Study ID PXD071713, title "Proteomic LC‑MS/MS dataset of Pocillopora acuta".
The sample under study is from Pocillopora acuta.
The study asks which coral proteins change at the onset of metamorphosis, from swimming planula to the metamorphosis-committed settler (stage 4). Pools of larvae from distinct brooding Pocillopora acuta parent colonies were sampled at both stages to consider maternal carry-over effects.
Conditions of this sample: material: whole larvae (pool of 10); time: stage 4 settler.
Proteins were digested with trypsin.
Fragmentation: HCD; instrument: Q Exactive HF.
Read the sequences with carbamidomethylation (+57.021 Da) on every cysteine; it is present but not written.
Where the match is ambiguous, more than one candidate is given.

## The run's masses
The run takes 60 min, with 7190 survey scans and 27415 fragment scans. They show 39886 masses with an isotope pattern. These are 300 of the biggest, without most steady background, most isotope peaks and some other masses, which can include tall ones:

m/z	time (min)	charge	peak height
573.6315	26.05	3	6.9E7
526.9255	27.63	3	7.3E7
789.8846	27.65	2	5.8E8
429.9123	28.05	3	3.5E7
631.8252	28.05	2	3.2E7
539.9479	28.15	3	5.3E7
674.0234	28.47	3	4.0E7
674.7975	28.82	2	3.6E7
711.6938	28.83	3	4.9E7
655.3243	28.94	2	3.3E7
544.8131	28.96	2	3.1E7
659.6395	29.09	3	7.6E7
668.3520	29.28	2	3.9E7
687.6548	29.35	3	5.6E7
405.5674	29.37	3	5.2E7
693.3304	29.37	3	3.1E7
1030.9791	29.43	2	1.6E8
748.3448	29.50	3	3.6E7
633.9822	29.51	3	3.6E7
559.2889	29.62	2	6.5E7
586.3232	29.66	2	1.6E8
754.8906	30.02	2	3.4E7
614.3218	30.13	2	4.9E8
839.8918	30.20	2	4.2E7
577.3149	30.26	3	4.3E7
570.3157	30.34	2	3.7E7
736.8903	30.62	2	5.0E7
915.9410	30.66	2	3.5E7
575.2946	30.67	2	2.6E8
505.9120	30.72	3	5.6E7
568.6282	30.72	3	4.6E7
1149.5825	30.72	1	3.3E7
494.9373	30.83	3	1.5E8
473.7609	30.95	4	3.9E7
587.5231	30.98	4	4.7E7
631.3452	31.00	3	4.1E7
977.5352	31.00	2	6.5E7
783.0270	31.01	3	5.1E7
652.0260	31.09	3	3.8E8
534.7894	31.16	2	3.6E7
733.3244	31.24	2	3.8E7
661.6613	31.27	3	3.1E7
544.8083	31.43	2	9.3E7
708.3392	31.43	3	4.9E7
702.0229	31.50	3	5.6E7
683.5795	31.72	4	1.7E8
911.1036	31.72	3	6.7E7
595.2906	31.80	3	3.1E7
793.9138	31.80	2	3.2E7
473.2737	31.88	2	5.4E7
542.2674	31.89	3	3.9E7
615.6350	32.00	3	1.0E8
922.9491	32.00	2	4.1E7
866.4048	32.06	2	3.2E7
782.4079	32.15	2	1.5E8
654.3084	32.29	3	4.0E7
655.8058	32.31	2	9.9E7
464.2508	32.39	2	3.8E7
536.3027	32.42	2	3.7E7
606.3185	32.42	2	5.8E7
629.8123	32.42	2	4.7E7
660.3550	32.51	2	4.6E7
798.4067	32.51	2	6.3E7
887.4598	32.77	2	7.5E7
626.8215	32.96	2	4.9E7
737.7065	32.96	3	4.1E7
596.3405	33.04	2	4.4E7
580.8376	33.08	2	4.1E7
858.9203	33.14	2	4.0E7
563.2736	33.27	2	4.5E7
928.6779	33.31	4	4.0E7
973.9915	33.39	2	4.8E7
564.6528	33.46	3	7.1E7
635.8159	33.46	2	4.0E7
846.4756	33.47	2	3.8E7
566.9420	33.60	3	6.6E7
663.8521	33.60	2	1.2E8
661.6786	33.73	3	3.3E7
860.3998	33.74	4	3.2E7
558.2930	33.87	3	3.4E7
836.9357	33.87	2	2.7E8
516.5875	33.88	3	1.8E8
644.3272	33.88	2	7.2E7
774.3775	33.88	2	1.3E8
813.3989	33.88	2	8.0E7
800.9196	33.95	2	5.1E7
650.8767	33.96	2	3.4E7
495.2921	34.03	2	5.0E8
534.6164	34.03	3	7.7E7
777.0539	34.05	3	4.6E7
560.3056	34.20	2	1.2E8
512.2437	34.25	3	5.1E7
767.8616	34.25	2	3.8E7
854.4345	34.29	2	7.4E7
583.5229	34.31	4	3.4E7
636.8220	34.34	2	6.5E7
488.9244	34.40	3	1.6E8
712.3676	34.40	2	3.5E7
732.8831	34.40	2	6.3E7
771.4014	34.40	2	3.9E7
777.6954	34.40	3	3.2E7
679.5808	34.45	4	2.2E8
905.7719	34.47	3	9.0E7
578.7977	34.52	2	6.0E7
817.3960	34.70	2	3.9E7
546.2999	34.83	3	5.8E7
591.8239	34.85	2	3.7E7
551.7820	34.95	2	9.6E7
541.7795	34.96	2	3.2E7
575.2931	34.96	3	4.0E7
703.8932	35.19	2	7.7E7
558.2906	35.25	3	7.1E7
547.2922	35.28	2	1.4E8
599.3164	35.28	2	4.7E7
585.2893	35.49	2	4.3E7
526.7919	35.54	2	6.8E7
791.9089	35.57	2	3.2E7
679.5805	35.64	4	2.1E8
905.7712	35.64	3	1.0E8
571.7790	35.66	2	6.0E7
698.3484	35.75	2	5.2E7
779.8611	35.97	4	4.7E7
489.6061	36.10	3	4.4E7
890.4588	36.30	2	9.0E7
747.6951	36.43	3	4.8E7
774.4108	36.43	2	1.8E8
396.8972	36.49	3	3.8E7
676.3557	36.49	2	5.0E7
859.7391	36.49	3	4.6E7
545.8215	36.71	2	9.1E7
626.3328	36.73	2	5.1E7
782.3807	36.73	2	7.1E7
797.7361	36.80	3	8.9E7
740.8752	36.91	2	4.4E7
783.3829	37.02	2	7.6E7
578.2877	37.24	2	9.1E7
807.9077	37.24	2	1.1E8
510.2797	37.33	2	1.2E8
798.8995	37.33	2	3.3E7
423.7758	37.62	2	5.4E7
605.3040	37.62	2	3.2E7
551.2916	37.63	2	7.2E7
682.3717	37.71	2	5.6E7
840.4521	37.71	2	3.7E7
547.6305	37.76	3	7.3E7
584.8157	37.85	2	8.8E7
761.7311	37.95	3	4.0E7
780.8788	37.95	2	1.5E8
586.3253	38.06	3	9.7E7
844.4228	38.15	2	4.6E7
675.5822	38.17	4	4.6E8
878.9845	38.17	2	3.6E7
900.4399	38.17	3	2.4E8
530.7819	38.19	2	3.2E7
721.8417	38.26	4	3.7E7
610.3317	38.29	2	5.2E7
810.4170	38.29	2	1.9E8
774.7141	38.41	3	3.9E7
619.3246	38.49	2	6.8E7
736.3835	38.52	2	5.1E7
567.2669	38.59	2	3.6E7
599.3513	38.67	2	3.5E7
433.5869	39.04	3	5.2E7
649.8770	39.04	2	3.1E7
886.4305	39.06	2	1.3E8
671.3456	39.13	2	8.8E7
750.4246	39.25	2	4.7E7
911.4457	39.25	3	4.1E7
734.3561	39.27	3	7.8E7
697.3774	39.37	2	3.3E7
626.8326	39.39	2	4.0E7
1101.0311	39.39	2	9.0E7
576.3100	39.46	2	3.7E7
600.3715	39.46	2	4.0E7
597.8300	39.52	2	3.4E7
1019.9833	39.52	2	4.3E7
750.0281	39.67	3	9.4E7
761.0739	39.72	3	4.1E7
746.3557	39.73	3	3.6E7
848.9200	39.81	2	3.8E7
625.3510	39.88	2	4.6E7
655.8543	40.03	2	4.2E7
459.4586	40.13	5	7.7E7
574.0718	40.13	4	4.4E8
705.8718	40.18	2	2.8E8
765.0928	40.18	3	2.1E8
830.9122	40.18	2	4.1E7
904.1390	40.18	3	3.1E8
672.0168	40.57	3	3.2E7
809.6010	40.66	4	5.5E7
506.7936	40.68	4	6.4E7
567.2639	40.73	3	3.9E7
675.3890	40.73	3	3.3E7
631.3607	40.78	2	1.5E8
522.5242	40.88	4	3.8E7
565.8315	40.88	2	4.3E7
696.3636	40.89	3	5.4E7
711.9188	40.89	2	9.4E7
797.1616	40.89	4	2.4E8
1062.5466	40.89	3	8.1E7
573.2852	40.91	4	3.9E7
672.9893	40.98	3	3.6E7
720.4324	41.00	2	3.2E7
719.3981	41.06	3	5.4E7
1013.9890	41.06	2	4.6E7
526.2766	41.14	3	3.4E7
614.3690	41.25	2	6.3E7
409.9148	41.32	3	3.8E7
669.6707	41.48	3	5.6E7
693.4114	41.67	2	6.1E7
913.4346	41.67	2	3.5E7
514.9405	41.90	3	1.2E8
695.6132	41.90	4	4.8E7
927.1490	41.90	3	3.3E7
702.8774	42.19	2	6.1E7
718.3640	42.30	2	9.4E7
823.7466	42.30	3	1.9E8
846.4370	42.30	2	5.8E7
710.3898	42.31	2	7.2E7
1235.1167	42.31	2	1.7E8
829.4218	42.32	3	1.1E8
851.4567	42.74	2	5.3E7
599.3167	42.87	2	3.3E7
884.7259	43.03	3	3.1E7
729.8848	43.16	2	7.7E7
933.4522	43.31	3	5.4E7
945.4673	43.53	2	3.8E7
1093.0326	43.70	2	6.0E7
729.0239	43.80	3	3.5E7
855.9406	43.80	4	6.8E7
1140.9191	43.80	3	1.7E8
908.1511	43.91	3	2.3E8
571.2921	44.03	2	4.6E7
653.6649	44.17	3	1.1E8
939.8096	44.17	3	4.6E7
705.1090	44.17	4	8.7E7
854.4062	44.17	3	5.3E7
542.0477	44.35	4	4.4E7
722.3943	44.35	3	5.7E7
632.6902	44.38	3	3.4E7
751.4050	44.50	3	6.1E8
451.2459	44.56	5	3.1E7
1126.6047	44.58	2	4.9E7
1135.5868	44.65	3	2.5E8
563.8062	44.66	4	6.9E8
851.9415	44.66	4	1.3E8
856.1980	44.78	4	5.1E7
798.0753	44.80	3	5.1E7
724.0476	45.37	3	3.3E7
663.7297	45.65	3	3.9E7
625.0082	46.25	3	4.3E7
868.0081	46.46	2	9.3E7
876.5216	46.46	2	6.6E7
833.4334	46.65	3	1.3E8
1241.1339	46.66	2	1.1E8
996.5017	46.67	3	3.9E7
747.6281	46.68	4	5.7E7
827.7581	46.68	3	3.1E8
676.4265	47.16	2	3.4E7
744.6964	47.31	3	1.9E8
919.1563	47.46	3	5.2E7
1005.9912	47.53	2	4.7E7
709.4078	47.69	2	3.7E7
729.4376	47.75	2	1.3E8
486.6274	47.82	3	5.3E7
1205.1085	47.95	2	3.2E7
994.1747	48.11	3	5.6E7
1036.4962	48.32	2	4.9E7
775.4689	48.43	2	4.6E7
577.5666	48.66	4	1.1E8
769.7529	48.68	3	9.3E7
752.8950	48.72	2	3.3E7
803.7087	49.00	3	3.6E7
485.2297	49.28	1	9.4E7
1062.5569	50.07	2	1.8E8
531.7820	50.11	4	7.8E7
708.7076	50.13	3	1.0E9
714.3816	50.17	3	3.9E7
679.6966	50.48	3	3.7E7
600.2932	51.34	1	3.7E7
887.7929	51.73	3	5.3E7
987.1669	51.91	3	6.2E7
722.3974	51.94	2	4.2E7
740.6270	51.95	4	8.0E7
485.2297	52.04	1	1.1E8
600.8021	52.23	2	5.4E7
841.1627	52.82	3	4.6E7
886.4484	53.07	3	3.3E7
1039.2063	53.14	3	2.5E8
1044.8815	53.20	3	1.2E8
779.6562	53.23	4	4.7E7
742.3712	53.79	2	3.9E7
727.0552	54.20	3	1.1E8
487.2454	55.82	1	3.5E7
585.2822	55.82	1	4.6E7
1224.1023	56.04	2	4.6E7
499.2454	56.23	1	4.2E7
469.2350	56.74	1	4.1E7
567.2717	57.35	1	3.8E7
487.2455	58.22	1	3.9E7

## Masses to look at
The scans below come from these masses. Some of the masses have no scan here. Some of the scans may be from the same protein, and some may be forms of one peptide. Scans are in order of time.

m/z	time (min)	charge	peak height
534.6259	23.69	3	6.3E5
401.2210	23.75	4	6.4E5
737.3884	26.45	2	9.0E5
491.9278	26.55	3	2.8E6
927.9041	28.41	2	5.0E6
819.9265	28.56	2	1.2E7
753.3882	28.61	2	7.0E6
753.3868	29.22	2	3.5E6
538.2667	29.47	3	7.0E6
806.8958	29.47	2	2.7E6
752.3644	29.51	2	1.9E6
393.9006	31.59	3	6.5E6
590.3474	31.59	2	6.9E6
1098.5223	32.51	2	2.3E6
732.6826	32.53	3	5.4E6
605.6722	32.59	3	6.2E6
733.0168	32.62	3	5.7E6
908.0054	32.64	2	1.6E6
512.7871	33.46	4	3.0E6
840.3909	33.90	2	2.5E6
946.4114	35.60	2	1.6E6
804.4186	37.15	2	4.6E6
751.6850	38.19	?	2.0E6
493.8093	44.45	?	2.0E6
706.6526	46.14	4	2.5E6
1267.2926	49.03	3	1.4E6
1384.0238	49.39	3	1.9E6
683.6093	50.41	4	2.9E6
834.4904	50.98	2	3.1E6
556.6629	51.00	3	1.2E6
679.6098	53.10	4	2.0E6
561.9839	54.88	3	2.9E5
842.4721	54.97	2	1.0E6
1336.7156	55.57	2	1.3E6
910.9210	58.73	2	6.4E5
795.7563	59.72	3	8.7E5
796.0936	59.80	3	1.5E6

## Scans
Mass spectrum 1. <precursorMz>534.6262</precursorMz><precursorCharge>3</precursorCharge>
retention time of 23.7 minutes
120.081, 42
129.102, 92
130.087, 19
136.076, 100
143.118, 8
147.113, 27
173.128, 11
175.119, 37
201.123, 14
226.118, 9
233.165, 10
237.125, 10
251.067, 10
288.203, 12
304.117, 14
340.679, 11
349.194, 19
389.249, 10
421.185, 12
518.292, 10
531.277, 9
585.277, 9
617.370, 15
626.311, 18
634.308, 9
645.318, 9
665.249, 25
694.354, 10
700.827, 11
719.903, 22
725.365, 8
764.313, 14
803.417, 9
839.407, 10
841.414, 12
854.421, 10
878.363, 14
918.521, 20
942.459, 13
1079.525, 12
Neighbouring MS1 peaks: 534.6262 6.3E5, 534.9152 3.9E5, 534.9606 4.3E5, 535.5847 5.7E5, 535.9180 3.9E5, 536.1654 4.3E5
Identified fragments:
147.11: y1+
389.25: y3+
518.29: y4+
918.52: y8+
719.90: y13++
585.28: b5+
129.10: y1-H2O+
130.09: y1-NH3+
854.42: b8-H2O+
136.08: Y immonium
Match: YGLNHVTSLVENKK
Estimated confidence: 0.99

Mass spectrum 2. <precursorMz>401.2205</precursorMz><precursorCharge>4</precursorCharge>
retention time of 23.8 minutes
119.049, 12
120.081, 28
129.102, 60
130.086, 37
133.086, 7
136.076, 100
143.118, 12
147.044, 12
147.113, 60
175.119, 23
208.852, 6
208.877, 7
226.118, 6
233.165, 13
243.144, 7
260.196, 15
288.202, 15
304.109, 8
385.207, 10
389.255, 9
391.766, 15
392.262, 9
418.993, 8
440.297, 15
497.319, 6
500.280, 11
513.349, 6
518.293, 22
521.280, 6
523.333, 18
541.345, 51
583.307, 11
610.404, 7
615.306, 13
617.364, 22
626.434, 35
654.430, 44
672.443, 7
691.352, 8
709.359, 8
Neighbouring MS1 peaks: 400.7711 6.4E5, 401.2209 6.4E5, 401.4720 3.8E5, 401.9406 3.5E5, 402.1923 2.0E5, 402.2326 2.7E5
Same neutral mass as scan 1, in a different charge state and at about the same time. The peaks in common include scan 1's y1+, y3+ and y4+.
Identified fragments:
147.11: y1+
389.26: y3+
518.29: y4+
617.36: y5+
129.10: y1-H2O+
130.09: y1-NH3+
500.28: y4-H2O+
136.08: Y immonium
Match: YGLNHVTSLVENKK
Estimated confidence: 0.90

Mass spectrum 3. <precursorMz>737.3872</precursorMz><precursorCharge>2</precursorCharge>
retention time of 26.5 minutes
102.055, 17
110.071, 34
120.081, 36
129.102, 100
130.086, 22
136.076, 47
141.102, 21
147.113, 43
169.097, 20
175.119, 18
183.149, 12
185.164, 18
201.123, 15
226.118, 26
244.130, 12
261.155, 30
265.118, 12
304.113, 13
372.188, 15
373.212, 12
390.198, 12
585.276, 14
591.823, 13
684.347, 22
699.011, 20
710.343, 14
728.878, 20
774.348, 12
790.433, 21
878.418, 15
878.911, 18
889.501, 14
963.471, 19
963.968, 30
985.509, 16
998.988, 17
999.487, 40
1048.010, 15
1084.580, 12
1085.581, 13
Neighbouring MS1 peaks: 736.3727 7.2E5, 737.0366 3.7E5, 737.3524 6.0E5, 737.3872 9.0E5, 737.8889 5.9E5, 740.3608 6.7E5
Relative to scan 2, the neutral mass is about 128.09 Da lighter. The peaks in common include that scan's y1+. Moved by the same mass: scan 2's y3+ to 261.16 (y2+ here), y4+ to 390.20 (y3+ here).
Identified fragments:
147.11: y1+
261.16: y2+
390.20: y3+
790.43: y7+
889.50: y8+
585.28: b5+
684.35: b6+
985.51: b9+
1084.58: b10+
129.10: y1-H2O+
130.09: y1-NH3+
244.13: y2-NH3+
372.19: y3-H2O+
728.88: parent-NH3++
102.06: E immonium
110.07: H immonium
136.08: Y immonium
1085.58: b10+ iso1
Match: YGLNHVTSLVENK
Estimated confidence: 0.99

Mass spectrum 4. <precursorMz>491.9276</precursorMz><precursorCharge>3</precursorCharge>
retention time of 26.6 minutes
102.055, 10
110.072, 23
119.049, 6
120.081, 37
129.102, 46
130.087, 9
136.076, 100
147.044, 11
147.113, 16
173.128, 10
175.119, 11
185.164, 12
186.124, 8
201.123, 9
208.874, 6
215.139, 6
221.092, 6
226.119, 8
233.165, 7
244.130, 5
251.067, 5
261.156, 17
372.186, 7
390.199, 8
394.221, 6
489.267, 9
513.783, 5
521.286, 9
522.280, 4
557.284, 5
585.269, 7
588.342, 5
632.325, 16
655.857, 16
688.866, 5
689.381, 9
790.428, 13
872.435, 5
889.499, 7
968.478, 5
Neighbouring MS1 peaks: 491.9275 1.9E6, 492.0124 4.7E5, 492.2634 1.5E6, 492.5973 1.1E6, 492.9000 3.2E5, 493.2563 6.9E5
Same neutral mass as scan 3, in a different charge state and at about the same time. Shared peaks include scan 3's y1+, y2+, y3+, y7+ and y8+.
Identified fragments:
147.11: y1+
261.16: y2+
390.20: y3+
489.27: y4+
689.38: y6+
790.43: y7+
889.50: y8+
513.78: y9++
655.86: y12++
221.09: b2+
129.10: y1-H2O+
130.09: y1-NH3+
244.13: y2-NH3+
372.19: y3-H2O+
968.48: b9-NH3+
173.13: VT-CO internal
201.12: VT internal
102.06: E immonium
110.07: H immonium
136.08: Y immonium
Match: YGLNHVTSLVENK
Estimated confidence: 0.99

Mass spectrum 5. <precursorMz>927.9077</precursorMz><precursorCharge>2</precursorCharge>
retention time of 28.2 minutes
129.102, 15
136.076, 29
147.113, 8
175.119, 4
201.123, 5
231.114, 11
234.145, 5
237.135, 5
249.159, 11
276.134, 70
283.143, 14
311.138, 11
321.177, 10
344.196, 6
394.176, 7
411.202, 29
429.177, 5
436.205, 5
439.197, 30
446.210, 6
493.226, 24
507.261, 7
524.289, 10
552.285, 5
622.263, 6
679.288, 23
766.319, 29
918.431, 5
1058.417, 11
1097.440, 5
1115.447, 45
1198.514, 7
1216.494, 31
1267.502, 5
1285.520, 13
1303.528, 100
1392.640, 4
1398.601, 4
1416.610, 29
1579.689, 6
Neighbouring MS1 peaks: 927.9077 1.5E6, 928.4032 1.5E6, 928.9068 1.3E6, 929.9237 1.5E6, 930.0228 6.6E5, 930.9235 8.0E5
Identified fragments:
147.11: y1+
234.15: y2+
321.18: y3+
436.21: y4+
493.23: y5+
622.26: y6+
679.29: y7+
766.32: y8+
1058.42: y10+
1115.45: y11+
1216.49: y12+
1303.53: y13+
1416.61: y14+
1579.69: y15+
276.13: b3+
439.20: b4+
552.29: b5+
129.10: y1-H2O+
1097.44: y11-H2O+
1285.52: y13-H2O+
1398.60: y14-H2O+
411.20: a4+
524.29: a5+
201.12: IS internal
283.14: FY-CO internal
311.14: FY internal
136.08: Y immonium
Match: GAFYISTGEYSGEGDSSK
Estimated confidence: 0.99

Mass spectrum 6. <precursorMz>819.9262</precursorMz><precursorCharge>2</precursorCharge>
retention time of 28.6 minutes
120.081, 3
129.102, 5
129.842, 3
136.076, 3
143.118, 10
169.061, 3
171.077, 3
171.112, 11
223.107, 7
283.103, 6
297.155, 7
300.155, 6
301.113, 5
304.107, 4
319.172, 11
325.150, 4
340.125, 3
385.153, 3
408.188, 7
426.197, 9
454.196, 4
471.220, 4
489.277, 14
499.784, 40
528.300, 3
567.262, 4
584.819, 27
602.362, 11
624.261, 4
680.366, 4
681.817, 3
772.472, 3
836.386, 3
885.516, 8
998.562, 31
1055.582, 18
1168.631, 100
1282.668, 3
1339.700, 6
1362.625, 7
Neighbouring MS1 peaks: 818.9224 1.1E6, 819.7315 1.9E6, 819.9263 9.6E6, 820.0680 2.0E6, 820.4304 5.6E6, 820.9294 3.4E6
Identified fragments: none made
Match: not identified

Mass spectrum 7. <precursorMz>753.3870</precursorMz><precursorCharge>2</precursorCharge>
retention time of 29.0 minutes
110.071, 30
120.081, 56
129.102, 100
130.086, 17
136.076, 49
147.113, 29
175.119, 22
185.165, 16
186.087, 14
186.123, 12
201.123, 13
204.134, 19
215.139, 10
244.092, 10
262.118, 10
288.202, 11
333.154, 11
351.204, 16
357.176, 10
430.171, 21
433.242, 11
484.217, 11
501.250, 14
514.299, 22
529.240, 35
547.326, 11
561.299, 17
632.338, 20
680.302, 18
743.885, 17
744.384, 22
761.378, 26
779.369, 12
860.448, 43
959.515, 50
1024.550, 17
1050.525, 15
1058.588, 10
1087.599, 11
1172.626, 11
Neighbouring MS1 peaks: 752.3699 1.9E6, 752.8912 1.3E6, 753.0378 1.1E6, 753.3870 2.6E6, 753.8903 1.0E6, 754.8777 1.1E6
Identified fragments:
147.11: y1+
204.13: y2+
680.30: y7+
779.37: y8+
1050.53: y11+
357.18: b4+
129.10: y1-H2O+
130.09: y1-NH3+
186.12: y2-H2O+
744.38: parent-H2O++
Match: LGGEVSALVAGTSCGK
Estimated confidence: 0.90
Looks chimeric with: QGFNVVVEAGAGTGAK (2+, m/z 752.89): b2+ 186.09, b3+ 333.15, y5+ 433.24, y7+ 561.30, y8+ 632.34, y9+ 761.38, y10+ 860.45, y11+ 959.52, y12+ 1058.59, y13+ 1172.63

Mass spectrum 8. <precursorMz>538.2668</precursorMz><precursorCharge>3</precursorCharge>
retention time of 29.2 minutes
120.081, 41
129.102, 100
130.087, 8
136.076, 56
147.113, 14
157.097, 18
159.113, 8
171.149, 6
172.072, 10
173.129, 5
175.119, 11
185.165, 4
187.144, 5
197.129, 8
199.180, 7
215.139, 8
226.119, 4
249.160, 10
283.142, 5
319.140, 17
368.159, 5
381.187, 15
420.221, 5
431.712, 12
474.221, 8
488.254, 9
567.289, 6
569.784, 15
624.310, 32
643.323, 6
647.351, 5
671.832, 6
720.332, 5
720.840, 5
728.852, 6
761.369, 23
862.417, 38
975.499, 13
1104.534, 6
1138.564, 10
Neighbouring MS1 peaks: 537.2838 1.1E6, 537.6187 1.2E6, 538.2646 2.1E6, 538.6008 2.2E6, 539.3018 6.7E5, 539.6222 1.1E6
Identified fragments:
175.12: y1+
420.22: y4+
567.29: y5+
624.31: y6+
761.37: y7+
381.19: y7++
862.42: y8+
431.71: y8++
975.50: y9+
488.25: y9++
1138.56: y10+
569.78: y10++
643.32: y11++
671.83: y12++
728.85: y13++
157.10: b2+
720.33: y13-NH3++
129.10: a2+
172.07: NG internal
187.14: IT-CO internal
197.13: IT-H2O internal
215.14: IT internal
319.14: NGF internal
368.16: GFY internal
120.08: F immonium
136.08: Y immonium
720.84: y13-NH3++ iso1
Match: GVNGFYITHGFSGTR
Estimated confidence: 0.99

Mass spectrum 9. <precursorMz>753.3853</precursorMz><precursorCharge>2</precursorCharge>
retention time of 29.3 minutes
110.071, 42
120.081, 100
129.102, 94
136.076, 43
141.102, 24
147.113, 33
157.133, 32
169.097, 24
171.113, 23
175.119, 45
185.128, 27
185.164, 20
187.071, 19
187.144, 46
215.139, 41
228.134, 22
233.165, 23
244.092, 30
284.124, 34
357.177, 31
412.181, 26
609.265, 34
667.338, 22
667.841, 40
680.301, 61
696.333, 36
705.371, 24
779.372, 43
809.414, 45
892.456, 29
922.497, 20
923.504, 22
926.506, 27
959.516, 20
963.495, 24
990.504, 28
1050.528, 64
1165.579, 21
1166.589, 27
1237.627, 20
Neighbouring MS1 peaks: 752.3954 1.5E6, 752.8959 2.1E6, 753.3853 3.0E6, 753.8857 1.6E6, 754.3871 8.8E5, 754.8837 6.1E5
Same precursor as scan 7 and at about the same time. The peaks in common include that scan's b4+, y1+, y7+, y8+ and y11+.
Identified fragments:
147.11: y1+
609.27: y6+
680.30: y7+
779.37: y8+
892.46: y9+
963.50: y10+
1050.53: y11+
171.11: b2+
228.13: b3+
357.18: b4+
129.10: y1-H2O+
244.09: GGE internal
Match: LGGEVSALVAGTSCGK
Estimated confidence: 0.99

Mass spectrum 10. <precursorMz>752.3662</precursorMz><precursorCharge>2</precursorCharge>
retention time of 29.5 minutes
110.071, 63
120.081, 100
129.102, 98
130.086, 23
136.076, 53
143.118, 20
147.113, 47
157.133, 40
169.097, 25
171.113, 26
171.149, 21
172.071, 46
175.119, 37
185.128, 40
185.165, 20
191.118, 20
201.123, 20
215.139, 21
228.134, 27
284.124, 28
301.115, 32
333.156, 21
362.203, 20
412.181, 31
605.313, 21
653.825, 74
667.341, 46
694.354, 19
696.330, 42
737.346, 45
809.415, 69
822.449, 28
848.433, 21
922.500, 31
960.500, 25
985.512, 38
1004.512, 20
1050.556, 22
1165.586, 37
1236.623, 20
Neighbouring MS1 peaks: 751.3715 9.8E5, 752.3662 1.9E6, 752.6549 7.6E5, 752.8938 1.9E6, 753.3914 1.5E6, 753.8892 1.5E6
Identified fragments:
175.12: y1+
694.35: y5+
822.45: y6+
985.51: y7+
333.16: b3+
191.12: a2+
120.08: F immonium
136.08: Y immonium
Match: AFNWYKDQIYR
Estimated confidence: 0.90

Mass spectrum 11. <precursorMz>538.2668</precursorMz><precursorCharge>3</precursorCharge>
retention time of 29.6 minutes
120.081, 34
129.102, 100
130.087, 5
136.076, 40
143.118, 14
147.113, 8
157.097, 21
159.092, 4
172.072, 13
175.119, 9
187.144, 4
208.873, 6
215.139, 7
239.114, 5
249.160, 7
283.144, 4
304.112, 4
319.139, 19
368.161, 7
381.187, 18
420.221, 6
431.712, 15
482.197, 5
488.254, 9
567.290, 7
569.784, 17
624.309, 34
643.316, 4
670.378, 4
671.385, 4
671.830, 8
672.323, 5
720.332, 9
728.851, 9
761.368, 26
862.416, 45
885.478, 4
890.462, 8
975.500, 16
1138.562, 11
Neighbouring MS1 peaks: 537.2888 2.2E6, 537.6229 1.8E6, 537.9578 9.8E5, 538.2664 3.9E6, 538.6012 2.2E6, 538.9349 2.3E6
Same precursor as scan 8 and at about the same time. Recurring here: scan 8's y8++, y9+, y9++, y10+, y10++, y11++, y12++ and y13++.
Identified fragments:
175.12: y1+
420.22: y4+
567.29: y5+
624.31: y6+
761.37: y7+
381.19: y7++
862.42: y8+
431.71: y8++
975.50: y9+
488.25: y9++
1138.56: y10+
569.78: y10++
643.32: y11++
671.83: y12++
728.85: y13++
157.10: b2+
720.33: y13-NH3++
129.10: a2+
172.07: NG internal
187.14: IT-CO internal
215.14: IT internal
239.11: TH internal
319.14: NGF internal
368.16: GFY internal
120.08: F immonium
136.08: Y immonium
Match: GVNGFYITHGFSGTR
Estimated confidence: 0.99

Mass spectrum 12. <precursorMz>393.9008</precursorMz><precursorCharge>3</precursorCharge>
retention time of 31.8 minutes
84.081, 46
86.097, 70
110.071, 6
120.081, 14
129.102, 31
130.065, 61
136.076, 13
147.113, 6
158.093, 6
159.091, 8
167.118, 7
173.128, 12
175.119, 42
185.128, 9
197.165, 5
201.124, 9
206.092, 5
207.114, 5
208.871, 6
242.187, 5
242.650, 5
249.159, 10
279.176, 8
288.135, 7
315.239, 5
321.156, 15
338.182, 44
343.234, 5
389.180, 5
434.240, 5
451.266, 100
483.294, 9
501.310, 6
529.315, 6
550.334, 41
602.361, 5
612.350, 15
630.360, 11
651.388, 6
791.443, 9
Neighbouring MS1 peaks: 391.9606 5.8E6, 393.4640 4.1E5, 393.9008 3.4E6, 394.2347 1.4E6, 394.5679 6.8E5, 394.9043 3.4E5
Identified fragments:
175.12: y1+
338.18: y2+
451.27: y3+
550.33: y4+
651.39: y5+
242.19: b2+
343.23: b3+
529.32: b4+
630.36: b5+
158.09: y1-NH3+
321.16: y2-NH3+
434.24: y3-NH3+
612.35: b5-H2O+
315.24: a3+
173.13: TV-CO internal
201.12: TV internal
288.14: TW internal
389.18: TWT internal
84.08: K-NH3 immonium
86.10: L/I immonium
136.08: Y immonium
159.09: W immonium
Match: KITWTVLYR
Estimated confidence: 0.99

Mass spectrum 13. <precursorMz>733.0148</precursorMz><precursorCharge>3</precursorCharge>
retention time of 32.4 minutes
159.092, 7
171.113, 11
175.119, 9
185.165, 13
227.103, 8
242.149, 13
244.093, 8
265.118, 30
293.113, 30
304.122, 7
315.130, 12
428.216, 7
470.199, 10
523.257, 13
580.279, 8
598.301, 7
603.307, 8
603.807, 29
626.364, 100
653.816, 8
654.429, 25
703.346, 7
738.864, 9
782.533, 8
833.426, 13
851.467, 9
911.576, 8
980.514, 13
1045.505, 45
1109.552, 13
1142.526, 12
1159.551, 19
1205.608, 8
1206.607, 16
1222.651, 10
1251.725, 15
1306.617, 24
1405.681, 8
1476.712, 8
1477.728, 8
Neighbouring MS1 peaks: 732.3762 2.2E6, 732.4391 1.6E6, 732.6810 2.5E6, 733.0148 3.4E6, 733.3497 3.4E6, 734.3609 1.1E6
Identified fragments:
175.12: y1+
833.43: y6+
1045.51: y8+
523.26: y8++
1159.55: y9+
580.28: y9++
1306.62: y10+
653.82: y10++
1405.68: y11+
703.35: y11++
1476.71: y12+
738.86: y12++
293.11: b2+
1142.53: y9-NH3+
265.12: a2+
171.11: AV internal
244.09: NE internal
315.13: EAN internal
428.22: ANEI internal
159.09: W immonium
1477.73: y12+ iso1
Match: YEANEIAVFNPDTNKWER via the M+1 peak
Estimated confidence: 0.80
Could also be: YEAN[Deamidated]EIAVFNPDTNKWER [0.10]
The 1 Da shift has two readings: isotope or deamidation.

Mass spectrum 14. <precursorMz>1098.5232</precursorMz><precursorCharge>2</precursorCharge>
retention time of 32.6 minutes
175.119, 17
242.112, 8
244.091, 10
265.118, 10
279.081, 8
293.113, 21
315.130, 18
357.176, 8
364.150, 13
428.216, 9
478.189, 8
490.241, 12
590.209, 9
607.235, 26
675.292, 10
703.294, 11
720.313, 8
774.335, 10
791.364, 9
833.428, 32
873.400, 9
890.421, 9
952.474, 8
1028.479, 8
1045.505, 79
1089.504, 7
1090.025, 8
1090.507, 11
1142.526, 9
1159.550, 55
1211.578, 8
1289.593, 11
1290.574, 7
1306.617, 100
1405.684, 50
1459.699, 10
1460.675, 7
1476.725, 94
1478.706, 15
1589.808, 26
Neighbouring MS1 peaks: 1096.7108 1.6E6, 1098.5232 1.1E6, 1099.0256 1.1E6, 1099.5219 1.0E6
Identified fragments:
175.12: y1+
490.24: y3+
833.43: y6+
1045.51: y8+
1159.55: y9+
1306.62: y10+
1405.68: y11+
1476.73: y12+
1589.81: y13+
952.47: y16++
293.11: b2+
364.15: b3+
478.19: b4+
607.24: b5+
720.31: b6+
791.36: b7+
890.42: b8+
1028.48: y8-NH3+
1142.53: y9-NH3+
1289.59: y10-NH3+
1459.70: y12-NH3+
590.21: b5-NH3+
703.29: b6-NH3+
774.34: b7-NH3+
873.40: b8-NH3+
265.12: a2+
244.09: NE internal
315.13: EAN internal
357.18: NEI internal
428.22: ANEI internal
Match: YEANEIAVFNPDTNKWER
Estimated confidence: 0.99

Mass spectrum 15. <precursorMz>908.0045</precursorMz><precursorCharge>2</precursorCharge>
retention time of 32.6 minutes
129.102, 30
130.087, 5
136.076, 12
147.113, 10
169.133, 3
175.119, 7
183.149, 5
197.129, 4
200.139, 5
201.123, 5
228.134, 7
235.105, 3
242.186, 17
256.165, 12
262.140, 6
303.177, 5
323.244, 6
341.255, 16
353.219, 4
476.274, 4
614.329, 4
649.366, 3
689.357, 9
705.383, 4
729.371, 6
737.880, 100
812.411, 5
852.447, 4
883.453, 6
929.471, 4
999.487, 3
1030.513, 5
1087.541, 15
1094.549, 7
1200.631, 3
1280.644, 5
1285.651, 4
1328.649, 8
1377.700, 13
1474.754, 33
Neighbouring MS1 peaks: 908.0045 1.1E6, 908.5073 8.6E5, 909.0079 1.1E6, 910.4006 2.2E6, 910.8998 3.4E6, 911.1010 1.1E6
Identified fragments:
147.11: y1+
262.14: y2+
476.27: y4+
705.38: y6+
852.45: y7+
1094.55: y9+
1280.64: y11+
1377.70: y12+
689.36: y12++
1474.75: y13+
737.88: y13++
242.19: b2+
341.26: b3+
129.10: y1-H2O+
130.09: y1-NH3+
729.37: y13-NH3++
323.24: b3-H2O+
169.13: VP-CO internal
197.13: VP internal
Match: LKVPPSVNQFTQTLDK
Estimated confidence: 0.99

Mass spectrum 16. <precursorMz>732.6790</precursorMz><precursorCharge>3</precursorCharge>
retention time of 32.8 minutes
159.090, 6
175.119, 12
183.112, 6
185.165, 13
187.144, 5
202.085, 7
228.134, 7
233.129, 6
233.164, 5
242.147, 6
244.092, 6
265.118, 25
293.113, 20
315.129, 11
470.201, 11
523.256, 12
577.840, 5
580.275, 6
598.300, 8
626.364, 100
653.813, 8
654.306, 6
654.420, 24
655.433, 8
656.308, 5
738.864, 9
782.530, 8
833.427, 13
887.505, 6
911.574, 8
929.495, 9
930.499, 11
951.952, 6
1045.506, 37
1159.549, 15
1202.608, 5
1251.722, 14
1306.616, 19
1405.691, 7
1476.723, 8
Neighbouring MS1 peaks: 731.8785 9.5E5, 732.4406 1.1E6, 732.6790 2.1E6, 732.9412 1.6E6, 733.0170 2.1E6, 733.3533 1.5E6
The same neutral mass as scan 14, in a different charge state and at about the same time. The peaks in common include that scan's b2+, y1+, y6+, y8+, y9+, y10+, y11+ and y12+.
Identified fragments:
175.12: y1+
833.43: y6+
1045.51: y8+
523.26: y8++
1159.55: y9+
580.28: y9++
1306.62: y10+
653.81: y10++
1405.69: y11+
1476.72: y12+
738.86: y12++
293.11: b2+
265.12: a2+
315.13: EAN internal
159.09: W immonium
Match: YEANEIAVFNPDTNKWER
Estimated confidence: 0.90

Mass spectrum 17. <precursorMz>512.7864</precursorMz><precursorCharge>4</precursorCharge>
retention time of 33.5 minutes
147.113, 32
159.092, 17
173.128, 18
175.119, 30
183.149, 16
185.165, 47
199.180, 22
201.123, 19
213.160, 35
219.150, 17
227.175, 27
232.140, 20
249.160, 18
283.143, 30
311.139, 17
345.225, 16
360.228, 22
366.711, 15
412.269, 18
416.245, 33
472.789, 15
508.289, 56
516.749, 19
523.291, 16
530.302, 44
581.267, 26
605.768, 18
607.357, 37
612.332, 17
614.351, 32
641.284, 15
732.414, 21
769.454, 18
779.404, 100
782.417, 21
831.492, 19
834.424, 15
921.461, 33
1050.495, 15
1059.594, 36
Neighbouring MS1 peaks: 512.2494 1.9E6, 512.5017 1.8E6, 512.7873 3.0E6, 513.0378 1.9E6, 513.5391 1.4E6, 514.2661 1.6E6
Identified fragments:
175.12: y1+
345.23: y3+
508.29: y4+
607.36: y5+
779.40: y7+
732.41: b7+
366.71: b7++
831.49: b8+
416.25: b8++
472.79: b9++
1059.59: b10+
530.30: b10++
185.17: VL-CO internal
213.16: VL internal
Match: KPGHNVVVLDPIGDVYAVR
Estimated confidence: 0.99

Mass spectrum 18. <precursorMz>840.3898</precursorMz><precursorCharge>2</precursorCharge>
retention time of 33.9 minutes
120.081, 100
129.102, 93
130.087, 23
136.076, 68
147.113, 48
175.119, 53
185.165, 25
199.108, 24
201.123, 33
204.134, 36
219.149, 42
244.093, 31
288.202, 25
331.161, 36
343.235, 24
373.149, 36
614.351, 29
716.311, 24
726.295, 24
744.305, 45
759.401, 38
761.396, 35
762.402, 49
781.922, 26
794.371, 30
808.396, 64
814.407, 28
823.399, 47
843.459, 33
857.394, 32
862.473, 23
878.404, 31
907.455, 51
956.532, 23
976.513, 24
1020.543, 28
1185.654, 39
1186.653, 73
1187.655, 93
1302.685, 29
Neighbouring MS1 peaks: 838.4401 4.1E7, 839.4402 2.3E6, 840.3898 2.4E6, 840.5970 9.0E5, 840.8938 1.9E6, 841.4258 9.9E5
Identified fragments:
147.11: y1+
204.13: y2+
823.40: y9+
373.15: b3+
744.31: b6+
857.39: b7+
129.10: y1-H2O+
130.09: y1-NH3+
759.40: y9-CH4SO+
726.30: b6-H2O+
716.31: a6+
808.40: parent-CH4SO++
120.08: F immonium
Match: [Gln->pyro-Glu]-QFNFSHITAGATAM[Oxidation]GK
Estimated confidence: 0.90

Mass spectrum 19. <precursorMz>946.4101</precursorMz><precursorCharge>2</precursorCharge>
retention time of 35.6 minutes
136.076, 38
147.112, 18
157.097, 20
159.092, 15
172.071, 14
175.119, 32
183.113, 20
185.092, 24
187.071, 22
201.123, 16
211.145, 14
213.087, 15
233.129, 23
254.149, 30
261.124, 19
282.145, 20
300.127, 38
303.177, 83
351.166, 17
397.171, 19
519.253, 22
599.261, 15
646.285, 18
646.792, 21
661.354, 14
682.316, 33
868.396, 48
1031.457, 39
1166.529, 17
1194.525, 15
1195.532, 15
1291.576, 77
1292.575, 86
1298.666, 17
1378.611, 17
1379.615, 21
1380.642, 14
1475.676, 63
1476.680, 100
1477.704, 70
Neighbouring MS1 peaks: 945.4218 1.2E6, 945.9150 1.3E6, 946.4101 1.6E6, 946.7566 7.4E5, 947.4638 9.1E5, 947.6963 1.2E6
Identified fragments:
175.12: y1+
599.26: y5+
136.08: Y immonium
159.09: W immonium
Match: AFDWFM[Oxidation]TNVYHDGDR via the M+2 peak
Estimated confidence: 0.25
Could also be: TFNRYGESNQCNTNGK via the M+2 peak [0.10]
The fragments do not clearly separate these candidates.

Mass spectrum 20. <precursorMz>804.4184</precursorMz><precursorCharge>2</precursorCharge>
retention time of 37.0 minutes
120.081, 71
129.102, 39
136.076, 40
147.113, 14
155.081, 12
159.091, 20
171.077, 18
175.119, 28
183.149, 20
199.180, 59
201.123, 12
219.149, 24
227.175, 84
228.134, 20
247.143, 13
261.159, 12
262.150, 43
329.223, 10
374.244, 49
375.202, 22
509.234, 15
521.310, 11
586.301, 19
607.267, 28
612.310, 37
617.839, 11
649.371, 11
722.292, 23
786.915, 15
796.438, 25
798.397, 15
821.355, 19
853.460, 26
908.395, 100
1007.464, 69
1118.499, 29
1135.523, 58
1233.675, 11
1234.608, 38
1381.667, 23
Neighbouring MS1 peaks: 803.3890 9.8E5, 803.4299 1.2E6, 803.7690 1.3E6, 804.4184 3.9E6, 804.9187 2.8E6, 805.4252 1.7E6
Identified fragments: none made
Match: unidentified

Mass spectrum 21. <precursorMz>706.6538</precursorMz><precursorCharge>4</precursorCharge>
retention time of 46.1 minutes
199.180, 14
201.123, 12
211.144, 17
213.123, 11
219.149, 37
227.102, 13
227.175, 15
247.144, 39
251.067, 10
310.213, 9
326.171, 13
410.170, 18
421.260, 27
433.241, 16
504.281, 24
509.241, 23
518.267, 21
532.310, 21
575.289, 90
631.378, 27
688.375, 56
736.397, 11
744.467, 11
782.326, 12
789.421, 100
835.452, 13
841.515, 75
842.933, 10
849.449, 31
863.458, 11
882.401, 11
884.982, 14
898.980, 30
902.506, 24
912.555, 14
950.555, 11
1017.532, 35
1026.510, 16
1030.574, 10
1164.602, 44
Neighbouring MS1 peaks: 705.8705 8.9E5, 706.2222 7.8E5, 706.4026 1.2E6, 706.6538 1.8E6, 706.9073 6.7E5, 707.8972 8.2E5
Identified fragments:
433.24: y4+
532.31: y5+
631.38: y6+
744.47: y7+
841.52: y8+
421.26: y8++
912.56: y9+
227.18: b2+
863.46: b8+
736.40: b13++
849.45: b15++
898.98: b16++
1030.57: b19-H2O++
199.18: a2+
310.21: PLV internal
326.17: PEV internal
Match: ILVAEHEAYKGFLPEVLAPLVVGTQK via the M+2 peak
Estimated confidence: 0.90

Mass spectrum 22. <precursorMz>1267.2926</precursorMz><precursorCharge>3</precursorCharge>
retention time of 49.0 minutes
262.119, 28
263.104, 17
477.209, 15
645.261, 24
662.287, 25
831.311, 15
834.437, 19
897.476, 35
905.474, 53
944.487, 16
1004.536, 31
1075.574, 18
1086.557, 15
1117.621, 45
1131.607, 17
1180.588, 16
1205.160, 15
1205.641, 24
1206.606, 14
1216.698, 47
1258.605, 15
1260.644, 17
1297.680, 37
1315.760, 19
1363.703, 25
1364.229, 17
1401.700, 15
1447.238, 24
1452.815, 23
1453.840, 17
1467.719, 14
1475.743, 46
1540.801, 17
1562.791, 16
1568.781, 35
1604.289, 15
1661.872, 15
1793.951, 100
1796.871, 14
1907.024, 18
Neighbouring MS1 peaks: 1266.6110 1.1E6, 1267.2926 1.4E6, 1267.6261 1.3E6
Identified fragments:
834.44: y7+
905.47: y8+
1004.54: y9+
1117.62: y10+
1216.70: y11+
1315.76: y12+
1452.82: y13+
1793.95: y16+
897.48: y16++
1907.02: y17+
1131.61: y20++
1205.16: y21++
1297.68: y23++
1447.24: y26++
1475.74: y27++
1568.78: y29++
1604.29: y30++
262.12: b2+
477.21: b4+
662.29: b6+
645.26: b6-NH3+
831.31: b8-NH3+
Match: NFNTNAGEGPAMGQFLNQLPEDHVVLVATQELTSR via the M+2 peak
Estimated confidence: 0.99

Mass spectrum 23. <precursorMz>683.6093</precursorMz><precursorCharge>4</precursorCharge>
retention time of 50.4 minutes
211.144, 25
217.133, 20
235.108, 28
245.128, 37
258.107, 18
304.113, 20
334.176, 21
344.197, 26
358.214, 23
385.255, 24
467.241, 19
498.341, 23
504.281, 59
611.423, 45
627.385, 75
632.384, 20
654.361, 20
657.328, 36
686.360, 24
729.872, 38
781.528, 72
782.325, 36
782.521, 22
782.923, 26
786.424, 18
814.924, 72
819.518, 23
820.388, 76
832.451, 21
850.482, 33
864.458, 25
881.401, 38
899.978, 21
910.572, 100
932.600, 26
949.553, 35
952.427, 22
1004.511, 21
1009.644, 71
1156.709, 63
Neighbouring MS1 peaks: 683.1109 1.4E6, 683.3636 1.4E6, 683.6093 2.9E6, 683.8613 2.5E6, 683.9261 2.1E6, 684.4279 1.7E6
Identified fragments:
686.36: y13++
729.87: y14++
814.92: y16++
864.46: y17++
899.98: y18++
657.33: b6+
820.39: b7+
1004.51: b9+
654.36: y13-CH4SO++
782.92: y16-CH4SO++
Match: M[Oxidation]VAPELYIAVGISGAIQHLAGM[Oxidation]KDSK
Estimated confidence: 0.90

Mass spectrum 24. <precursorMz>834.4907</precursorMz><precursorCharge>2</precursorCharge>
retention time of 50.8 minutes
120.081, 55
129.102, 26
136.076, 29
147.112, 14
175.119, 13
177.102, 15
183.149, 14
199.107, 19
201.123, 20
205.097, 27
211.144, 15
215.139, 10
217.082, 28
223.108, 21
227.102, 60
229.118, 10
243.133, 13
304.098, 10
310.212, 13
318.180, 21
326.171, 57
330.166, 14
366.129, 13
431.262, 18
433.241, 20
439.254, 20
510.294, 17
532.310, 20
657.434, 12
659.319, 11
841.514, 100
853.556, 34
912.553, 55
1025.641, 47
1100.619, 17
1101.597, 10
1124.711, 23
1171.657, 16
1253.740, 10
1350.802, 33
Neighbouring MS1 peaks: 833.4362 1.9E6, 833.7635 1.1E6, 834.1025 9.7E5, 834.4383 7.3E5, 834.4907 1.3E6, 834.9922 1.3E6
Identified fragments:
147.11: y1+
433.24: y4+
532.31: y5+
841.51: y8+
912.55: y9+
1025.64: y10+
1124.71: y11+
1253.74: y12+
1350.80: y13+
205.10: b2+
318.18: b3+
129.10: y1-H2O+
177.10: a2+
183.15: LP-CO internal
199.11: PE-CO internal
201.12: EV-CO internal
211.14: LP internal
227.10: PE internal
229.12: EV internal
310.21: PLV internal
326.17: PEV internal
439.25: LPEV internal
510.29: PEVLA internal
120.08: F immonium
Match: GFLPEVLAPLVVGTQK
Estimated confidence: 0.99

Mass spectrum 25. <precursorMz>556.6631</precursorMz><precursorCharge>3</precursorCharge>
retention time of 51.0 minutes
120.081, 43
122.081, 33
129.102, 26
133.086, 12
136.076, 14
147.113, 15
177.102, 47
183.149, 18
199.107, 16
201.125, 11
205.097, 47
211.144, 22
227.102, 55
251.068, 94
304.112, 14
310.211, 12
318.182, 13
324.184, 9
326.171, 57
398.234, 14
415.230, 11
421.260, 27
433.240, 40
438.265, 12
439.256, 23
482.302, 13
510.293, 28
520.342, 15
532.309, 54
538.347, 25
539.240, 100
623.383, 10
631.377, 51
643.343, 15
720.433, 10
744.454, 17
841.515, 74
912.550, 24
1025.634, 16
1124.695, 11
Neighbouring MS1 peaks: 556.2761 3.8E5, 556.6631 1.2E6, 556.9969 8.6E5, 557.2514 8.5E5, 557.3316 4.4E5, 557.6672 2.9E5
Same neutral mass as scan 24, at another charge and at about the same time. The peaks in common include that scan's b3+, y1+, y4+, y5+, y8+, y9+, y10+ and y11+.
Identified fragments:
147.11: y1+
433.24: y4+
532.31: y5+
631.38: y6+
744.45: y7+
841.52: y8+
421.26: y8++
912.55: y9+
1025.63: y10+
1124.70: y11+
205.10: b2+
318.18: b3+
415.23: b4+
643.34: b6+
129.10: y1-H2O+
177.10: a2+
183.15: LP-CO internal
199.11: PE-CO internal
211.14: LP internal
227.10: PE internal
310.21: PLV internal
326.17: PEV internal
439.26: LPEV internal
510.29: PEVLA internal
120.08: F immonium
Match: GFLPEVLAPLVVGTQK
Estimated confidence: 0.99

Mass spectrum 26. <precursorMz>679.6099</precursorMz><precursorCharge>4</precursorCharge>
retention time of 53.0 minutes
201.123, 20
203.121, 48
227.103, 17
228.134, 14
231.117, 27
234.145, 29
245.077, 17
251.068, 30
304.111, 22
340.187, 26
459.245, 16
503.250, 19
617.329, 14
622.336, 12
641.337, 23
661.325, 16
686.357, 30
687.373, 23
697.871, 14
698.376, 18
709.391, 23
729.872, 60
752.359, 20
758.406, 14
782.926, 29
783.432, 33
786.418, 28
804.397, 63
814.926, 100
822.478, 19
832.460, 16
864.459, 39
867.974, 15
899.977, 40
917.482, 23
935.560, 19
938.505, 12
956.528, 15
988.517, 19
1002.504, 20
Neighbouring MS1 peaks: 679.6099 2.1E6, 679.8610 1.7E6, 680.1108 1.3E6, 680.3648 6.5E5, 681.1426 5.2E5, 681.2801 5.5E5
Against scan 23, this peptide measures about 16.00 Da lighter. The peaks in common include scan 23's y13++, y14++, y16++, y17++ and y18++. Shifted by that mass: scan 23's b6+ to 641.34, b7+ to 804.40, b9+ to 988.52.
Identified fragments:
234.15: y2+
752.36: y7+
1002.50: y9+
686.36: y13++
729.87: y14++
786.42: y15++
814.93: y16++
864.46: y17++
899.98: y18++
956.53: y19++
231.12: b2+
641.34: b6+
804.40: b7+
917.48: b8+
988.52: b9+
617.33: y6-CH4SO+
938.51: y9-CH4SO+
697.87: y14-CH4SO++
782.93: y16-CH4SO++
832.46: y17-CH4SO++
867.97: y18-CH4SO++
203.12: a2+
201.12: IS internal
227.10: PE internal
228.13: AVG internal
340.19: PEL internal
503.25: PELY internal
687.37: PELYIA internal
698.38: y14-CH4SO++ iso1
783.43: y16-CH4SO++ iso1
Match: MVAPELYIAVGISGAIQHLAGM[Oxidation]KDSK
Estimated confidence: 0.99

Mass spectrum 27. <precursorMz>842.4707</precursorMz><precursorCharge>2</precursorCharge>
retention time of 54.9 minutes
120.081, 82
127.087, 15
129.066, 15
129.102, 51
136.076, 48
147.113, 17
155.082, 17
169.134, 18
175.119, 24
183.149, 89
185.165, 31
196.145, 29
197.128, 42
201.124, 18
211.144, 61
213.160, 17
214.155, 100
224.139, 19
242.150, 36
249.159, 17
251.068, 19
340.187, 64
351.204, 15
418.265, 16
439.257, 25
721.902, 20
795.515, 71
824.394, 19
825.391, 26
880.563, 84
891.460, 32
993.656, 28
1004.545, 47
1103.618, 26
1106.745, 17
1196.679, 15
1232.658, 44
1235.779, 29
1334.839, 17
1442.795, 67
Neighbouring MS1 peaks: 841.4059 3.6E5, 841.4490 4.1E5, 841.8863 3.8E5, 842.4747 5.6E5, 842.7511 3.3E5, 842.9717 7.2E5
Identified fragments:
147.11: y1+
418.27: y4+
891.46: y8+
1004.55: y9+
1103.62: y10+
1232.66: y11+
1442.80: y13+
721.90: y13++
242.15: b2+
129.10: y1-H2O+
224.14: b2-H2O+
214.16: a2+
340.19: PIE internal
439.26: PIEV internal
Match: QIPIEVLNEMVASLK
Estimated confidence: 0.99

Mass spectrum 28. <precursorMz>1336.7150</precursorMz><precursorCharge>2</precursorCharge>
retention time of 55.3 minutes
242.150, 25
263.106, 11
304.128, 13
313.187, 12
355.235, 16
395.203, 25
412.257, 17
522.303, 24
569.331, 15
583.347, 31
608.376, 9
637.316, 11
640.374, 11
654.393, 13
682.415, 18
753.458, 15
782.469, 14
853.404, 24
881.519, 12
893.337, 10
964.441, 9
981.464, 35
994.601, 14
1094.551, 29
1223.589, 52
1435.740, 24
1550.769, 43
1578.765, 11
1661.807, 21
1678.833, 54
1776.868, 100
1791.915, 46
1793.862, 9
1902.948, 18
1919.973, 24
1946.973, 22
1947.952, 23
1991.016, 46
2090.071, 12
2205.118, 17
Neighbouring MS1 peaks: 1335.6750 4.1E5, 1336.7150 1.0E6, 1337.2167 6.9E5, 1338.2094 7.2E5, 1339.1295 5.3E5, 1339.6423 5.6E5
Identified fragments:
522.30: y4+
853.40: y7+
981.46: y8+
1094.55: y9+
1223.59: y10+
1435.74: y12+
1550.77: y13+
1678.83: y14+
1791.92: y15+
1919.97: y16+
1991.02: y17+
2090.07: y18+
2205.12: y19+
242.15: b3+
355.24: b4+
583.35: b6+
682.42: b7+
753.46: b8+
881.52: b9+
994.60: b10+
964.44: y8-NH3+
1661.81: y14-NH3+
1902.95: y16-NH3+
313.19: AQL internal
412.26: VAQL internal
Match: VAALLDVAQLQDVIEIQSEDTFVR
Estimated confidence: 0.99

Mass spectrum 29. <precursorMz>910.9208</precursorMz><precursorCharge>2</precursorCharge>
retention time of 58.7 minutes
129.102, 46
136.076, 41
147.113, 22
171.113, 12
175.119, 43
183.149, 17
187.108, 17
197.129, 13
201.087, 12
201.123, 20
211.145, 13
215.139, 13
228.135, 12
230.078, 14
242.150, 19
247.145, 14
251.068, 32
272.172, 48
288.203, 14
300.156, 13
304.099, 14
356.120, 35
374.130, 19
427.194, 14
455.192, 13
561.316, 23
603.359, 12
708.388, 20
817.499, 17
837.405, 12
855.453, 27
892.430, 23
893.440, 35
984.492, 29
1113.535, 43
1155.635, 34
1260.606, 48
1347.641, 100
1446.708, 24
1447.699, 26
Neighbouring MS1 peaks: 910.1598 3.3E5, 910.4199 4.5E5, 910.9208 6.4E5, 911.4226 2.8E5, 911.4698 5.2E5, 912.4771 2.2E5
Identified fragments:
175.12: y1+
288.20: y2+
561.32: y4+
708.39: y5+
855.45: y6+
984.49: y7+
1113.54: y8+
1260.61: y9+
1347.64: y10+
1446.71: y11+
230.08: b3+
374.13: b5+
356.12: b5-H2O+
455.19: b6-H2O+
187.11: SV internal
1447.70: y11+ iso1
Match: DGGGSVSFEEFFSWLR via the M+1 peak
Estimated confidence: 0.99

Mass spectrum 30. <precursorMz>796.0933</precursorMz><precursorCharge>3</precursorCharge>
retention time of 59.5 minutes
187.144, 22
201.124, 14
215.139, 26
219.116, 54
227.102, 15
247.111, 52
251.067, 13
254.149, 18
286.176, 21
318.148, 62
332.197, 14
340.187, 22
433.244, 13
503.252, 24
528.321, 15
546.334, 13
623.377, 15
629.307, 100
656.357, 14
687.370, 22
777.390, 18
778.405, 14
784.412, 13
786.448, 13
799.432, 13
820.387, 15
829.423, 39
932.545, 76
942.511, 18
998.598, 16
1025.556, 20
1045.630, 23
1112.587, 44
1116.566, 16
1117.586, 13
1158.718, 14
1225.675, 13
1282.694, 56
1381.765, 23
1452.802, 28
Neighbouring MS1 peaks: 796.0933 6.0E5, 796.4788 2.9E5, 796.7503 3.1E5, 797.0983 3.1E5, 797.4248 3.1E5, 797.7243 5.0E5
Identified fragments:
656.36: y6+
784.41: y7+
1025.56: y10+
1112.59: y11+
1225.68: y12+
1282.69: y13+
1381.77: y14+
1452.80: y15+
247.11: b2+
318.15: b3+
820.39: b7+
254.15: b3-CH4SO+
219.12: a2+
340.19: PEL internal
503.25: PELY internal
687.37: PELYIA internal
Match: M[Oxidation]VAPELYIAVGISGAIQHLAGMK via the M+1 peak
Estimated confidence: 0.99

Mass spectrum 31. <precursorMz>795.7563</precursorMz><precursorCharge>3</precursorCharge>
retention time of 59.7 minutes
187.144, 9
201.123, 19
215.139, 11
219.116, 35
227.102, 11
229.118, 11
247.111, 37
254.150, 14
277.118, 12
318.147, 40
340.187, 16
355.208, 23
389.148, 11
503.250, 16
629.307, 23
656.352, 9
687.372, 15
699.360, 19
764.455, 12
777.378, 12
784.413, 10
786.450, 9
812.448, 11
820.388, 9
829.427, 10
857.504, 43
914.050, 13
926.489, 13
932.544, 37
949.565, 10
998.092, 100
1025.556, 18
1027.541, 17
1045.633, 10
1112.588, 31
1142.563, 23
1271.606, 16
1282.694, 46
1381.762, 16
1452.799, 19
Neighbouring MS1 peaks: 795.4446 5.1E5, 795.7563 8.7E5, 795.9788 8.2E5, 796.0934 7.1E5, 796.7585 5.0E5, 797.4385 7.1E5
Identified fragments:
656.35: y6+
784.41: y7+
1025.56: y10+
1112.59: y11+
1282.69: y13+
1381.76: y14+
1452.80: y15+
247.11: b2+
318.15: b3+
820.39: b7+
254.15: b3-CH4SO+
219.12: a2+
340.19: PEL internal
503.25: PELY internal
687.37: PELYIA internal
Match: M[Oxidation]VAPELYIAVGISGAIQHLAGMK
Estimated confidence: 0.90

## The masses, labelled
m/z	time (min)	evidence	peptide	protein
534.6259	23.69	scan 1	YGLNHVTSLVENKK	60S ribosomal protein L7a (A0AAU9VTU9)
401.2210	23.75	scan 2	YGLNHVTSLVENKK	60S ribosomal protein L7a (A0AAU9VTU9)
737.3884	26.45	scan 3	YGLNHVTSLVENK	60S ribosomal protein L7a (A0AAU9VTU9)
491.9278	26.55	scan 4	YGLNHVTSLVENK	60S ribosomal protein L7a (A0AAU9VTU9)
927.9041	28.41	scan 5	GAFYISTGEYSGEGDSSK	Cytochrome b561 domain-containing protein (A0A3M6U9P6)
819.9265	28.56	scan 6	unlabelled	-
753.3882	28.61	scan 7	LGGEVSALVAGTSCGK	Electron transfer flavoprotein subunit alpha (A0A3M6U8Q7)
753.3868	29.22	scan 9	LGGEVSALVAGTSCGK	Electron transfer flavoprotein subunit alpha (A0A3M6U8Q7)
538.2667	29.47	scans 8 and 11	GVNGFYITHGFSGTR	Cytochrome b561 domain-containing protein (A0A3M6U9P6)
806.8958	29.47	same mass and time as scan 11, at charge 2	GVNGFYITHGFSGTR	Cytochrome b561 domain-containing protein (A0A3M6U9P6)
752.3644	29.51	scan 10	AFNWYKDQIYR	UspA domain-containing protein (A0A3M6TC74)
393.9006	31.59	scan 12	KITWTVLYR	Large ribosomal subunit protein eL24 (A0A3M6UGJ5)
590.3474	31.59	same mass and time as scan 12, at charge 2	KITWTVLYR	Large ribosomal subunit protein eL24 (A0A3M6UGJ5)
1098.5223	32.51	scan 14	YEANEIAVFNPDTNKWER	Cytochrome b561 domain-containing protein (A0A3M6U9P6)
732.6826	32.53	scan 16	YEANEIAVFNPDTNKWER	Cytochrome b561 domain-containing protein (A0A3M6U9P6)
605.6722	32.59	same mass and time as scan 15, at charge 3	LKVPPSVNQFTQTLDK	60S ribosomal protein L7a (A0AAU9VTU9)
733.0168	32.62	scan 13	YEANEIAVFNPDTNKWER via the M+1 peak (uncertain)	Cytochrome b561 domain-containing protein (A0A3M6U9P6)
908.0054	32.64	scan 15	LKVPPSVNQFTQTLDK	60S ribosomal protein L7a (A0AAU9VTU9)
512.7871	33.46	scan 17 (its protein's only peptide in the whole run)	KPGHNVVVLDPIGDVYAVR	ILEI/PANDER domain-containing protein (A0A3M6URZ4) (rests on one peptide)
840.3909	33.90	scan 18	[Gln->pyro-Glu]-QFNFSHITAGATAM[Oxidation]GK	Electron transfer flavoprotein subunit alpha (A0A3M6U8Q7)
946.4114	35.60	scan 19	AFDWFM[Oxidation]TNVYHDGDR via the M+2 peak (only a guess)	UspA domain-containing protein (A0A3M6TC74), if the peptide is right
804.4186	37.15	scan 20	unlabelled	-
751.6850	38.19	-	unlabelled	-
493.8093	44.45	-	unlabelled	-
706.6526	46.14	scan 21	ILVAEHEAYKGFLPEVLAPLVVGTQK via the M+2 peak	Electron transfer flavoprotein subunit alpha (A0A3M6U8Q7)
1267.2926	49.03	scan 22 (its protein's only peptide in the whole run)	NFNTNAGEGPAMGQFLNQLPEDHVVLVATQELTSR via the M+2 peak	ILEI/PANDER domain-containing protein (A0A3M6URZ4) (rests on one peptide)
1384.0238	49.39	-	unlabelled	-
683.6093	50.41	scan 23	M[Oxidation]VAPELYIAVGISGAIQHLAGM[Oxidation]KDSK	Electron transfer flavoprotein subunit alpha (A0A3M6U8Q7)
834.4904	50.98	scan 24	GFLPEVLAPLVVGTQK	Electron transfer flavoprotein subunit alpha (A0A3M6U8Q7)
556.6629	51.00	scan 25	GFLPEVLAPLVVGTQK	Electron transfer flavoprotein subunit alpha (A0A3M6U8Q7)
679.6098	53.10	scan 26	MVAPELYIAVGISGAIQHLAGM[Oxidation]KDSK	Electron transfer flavoprotein subunit alpha (A0A3M6U8Q7)
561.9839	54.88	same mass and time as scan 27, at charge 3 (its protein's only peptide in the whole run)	QIPIEVLNEMVASLK	GMP synthase (glutamine-hydrolyzing) (A0A3M6TA54) (rests on one peptide)
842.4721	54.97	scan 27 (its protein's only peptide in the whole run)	QIPIEVLNEMVASLK	GMP synthase (glutamine-hydrolyzing) (A0A3M6TA54) (rests on one peptide)
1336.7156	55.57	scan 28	VAALLDVAQLQDVIEIQSEDTFVR	Electron transfer flavoprotein subunit alpha (A0A3M6U8Q7)
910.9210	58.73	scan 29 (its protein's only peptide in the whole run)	DGGGSVSFEEFFSWLR via the M+1 peak	EF-hand domain-containing protein (A0A3M6U3K0) (rests on one peptide)
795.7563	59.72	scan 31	M[Oxidation]VAPELYIAVGISGAIQHLAGMK	Electron transfer flavoprotein subunit alpha (A0A3M6U8Q7)
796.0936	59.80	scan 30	M[Oxidation]VAPELYIAVGISGAIQHLAGMK via the M+1 peak	Electron transfer flavoprotein subunit alpha (A0A3M6U8Q7)

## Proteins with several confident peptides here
- Scans 1, 2, 3, 4 and 15: 3 peptides of 60S ribosomal protein L7a (PMEA_00021390, A0AAU9VTU9, Pocillopora meandrina). These scans cover residues 80-95 and 144-157 of its 269 residues.
- Scans 5, 8, 11, 13, 14 and 16: 3 peptides of Cytochrome b561 domain-containing protein (pdam_00010429, A0A3M6U9P6, Pocillopora damicornis). These scans cover residues 102-119, 163-177 and 299-316 of its 556 residues.
- Scans 7, 9, 18, 21, 23, 24, 25, 26, 28, 30 and 31: 7 peptides of Electron transfer flavoprotein subunit alpha (pdam_00013937, A0A3M6U8Q7, Pocillopora damicornis). These scans cover residues 54-69, 83-124, 130-153 and 277-302 of its 338 residues.
- Scans 17 and 22: 2 peptides of ILEI/PANDER domain-containing protein (pdam_00008832, A0A3M6URZ4, Pocillopora damicornis). These scans cover residues 650-703 of its 1215 residues.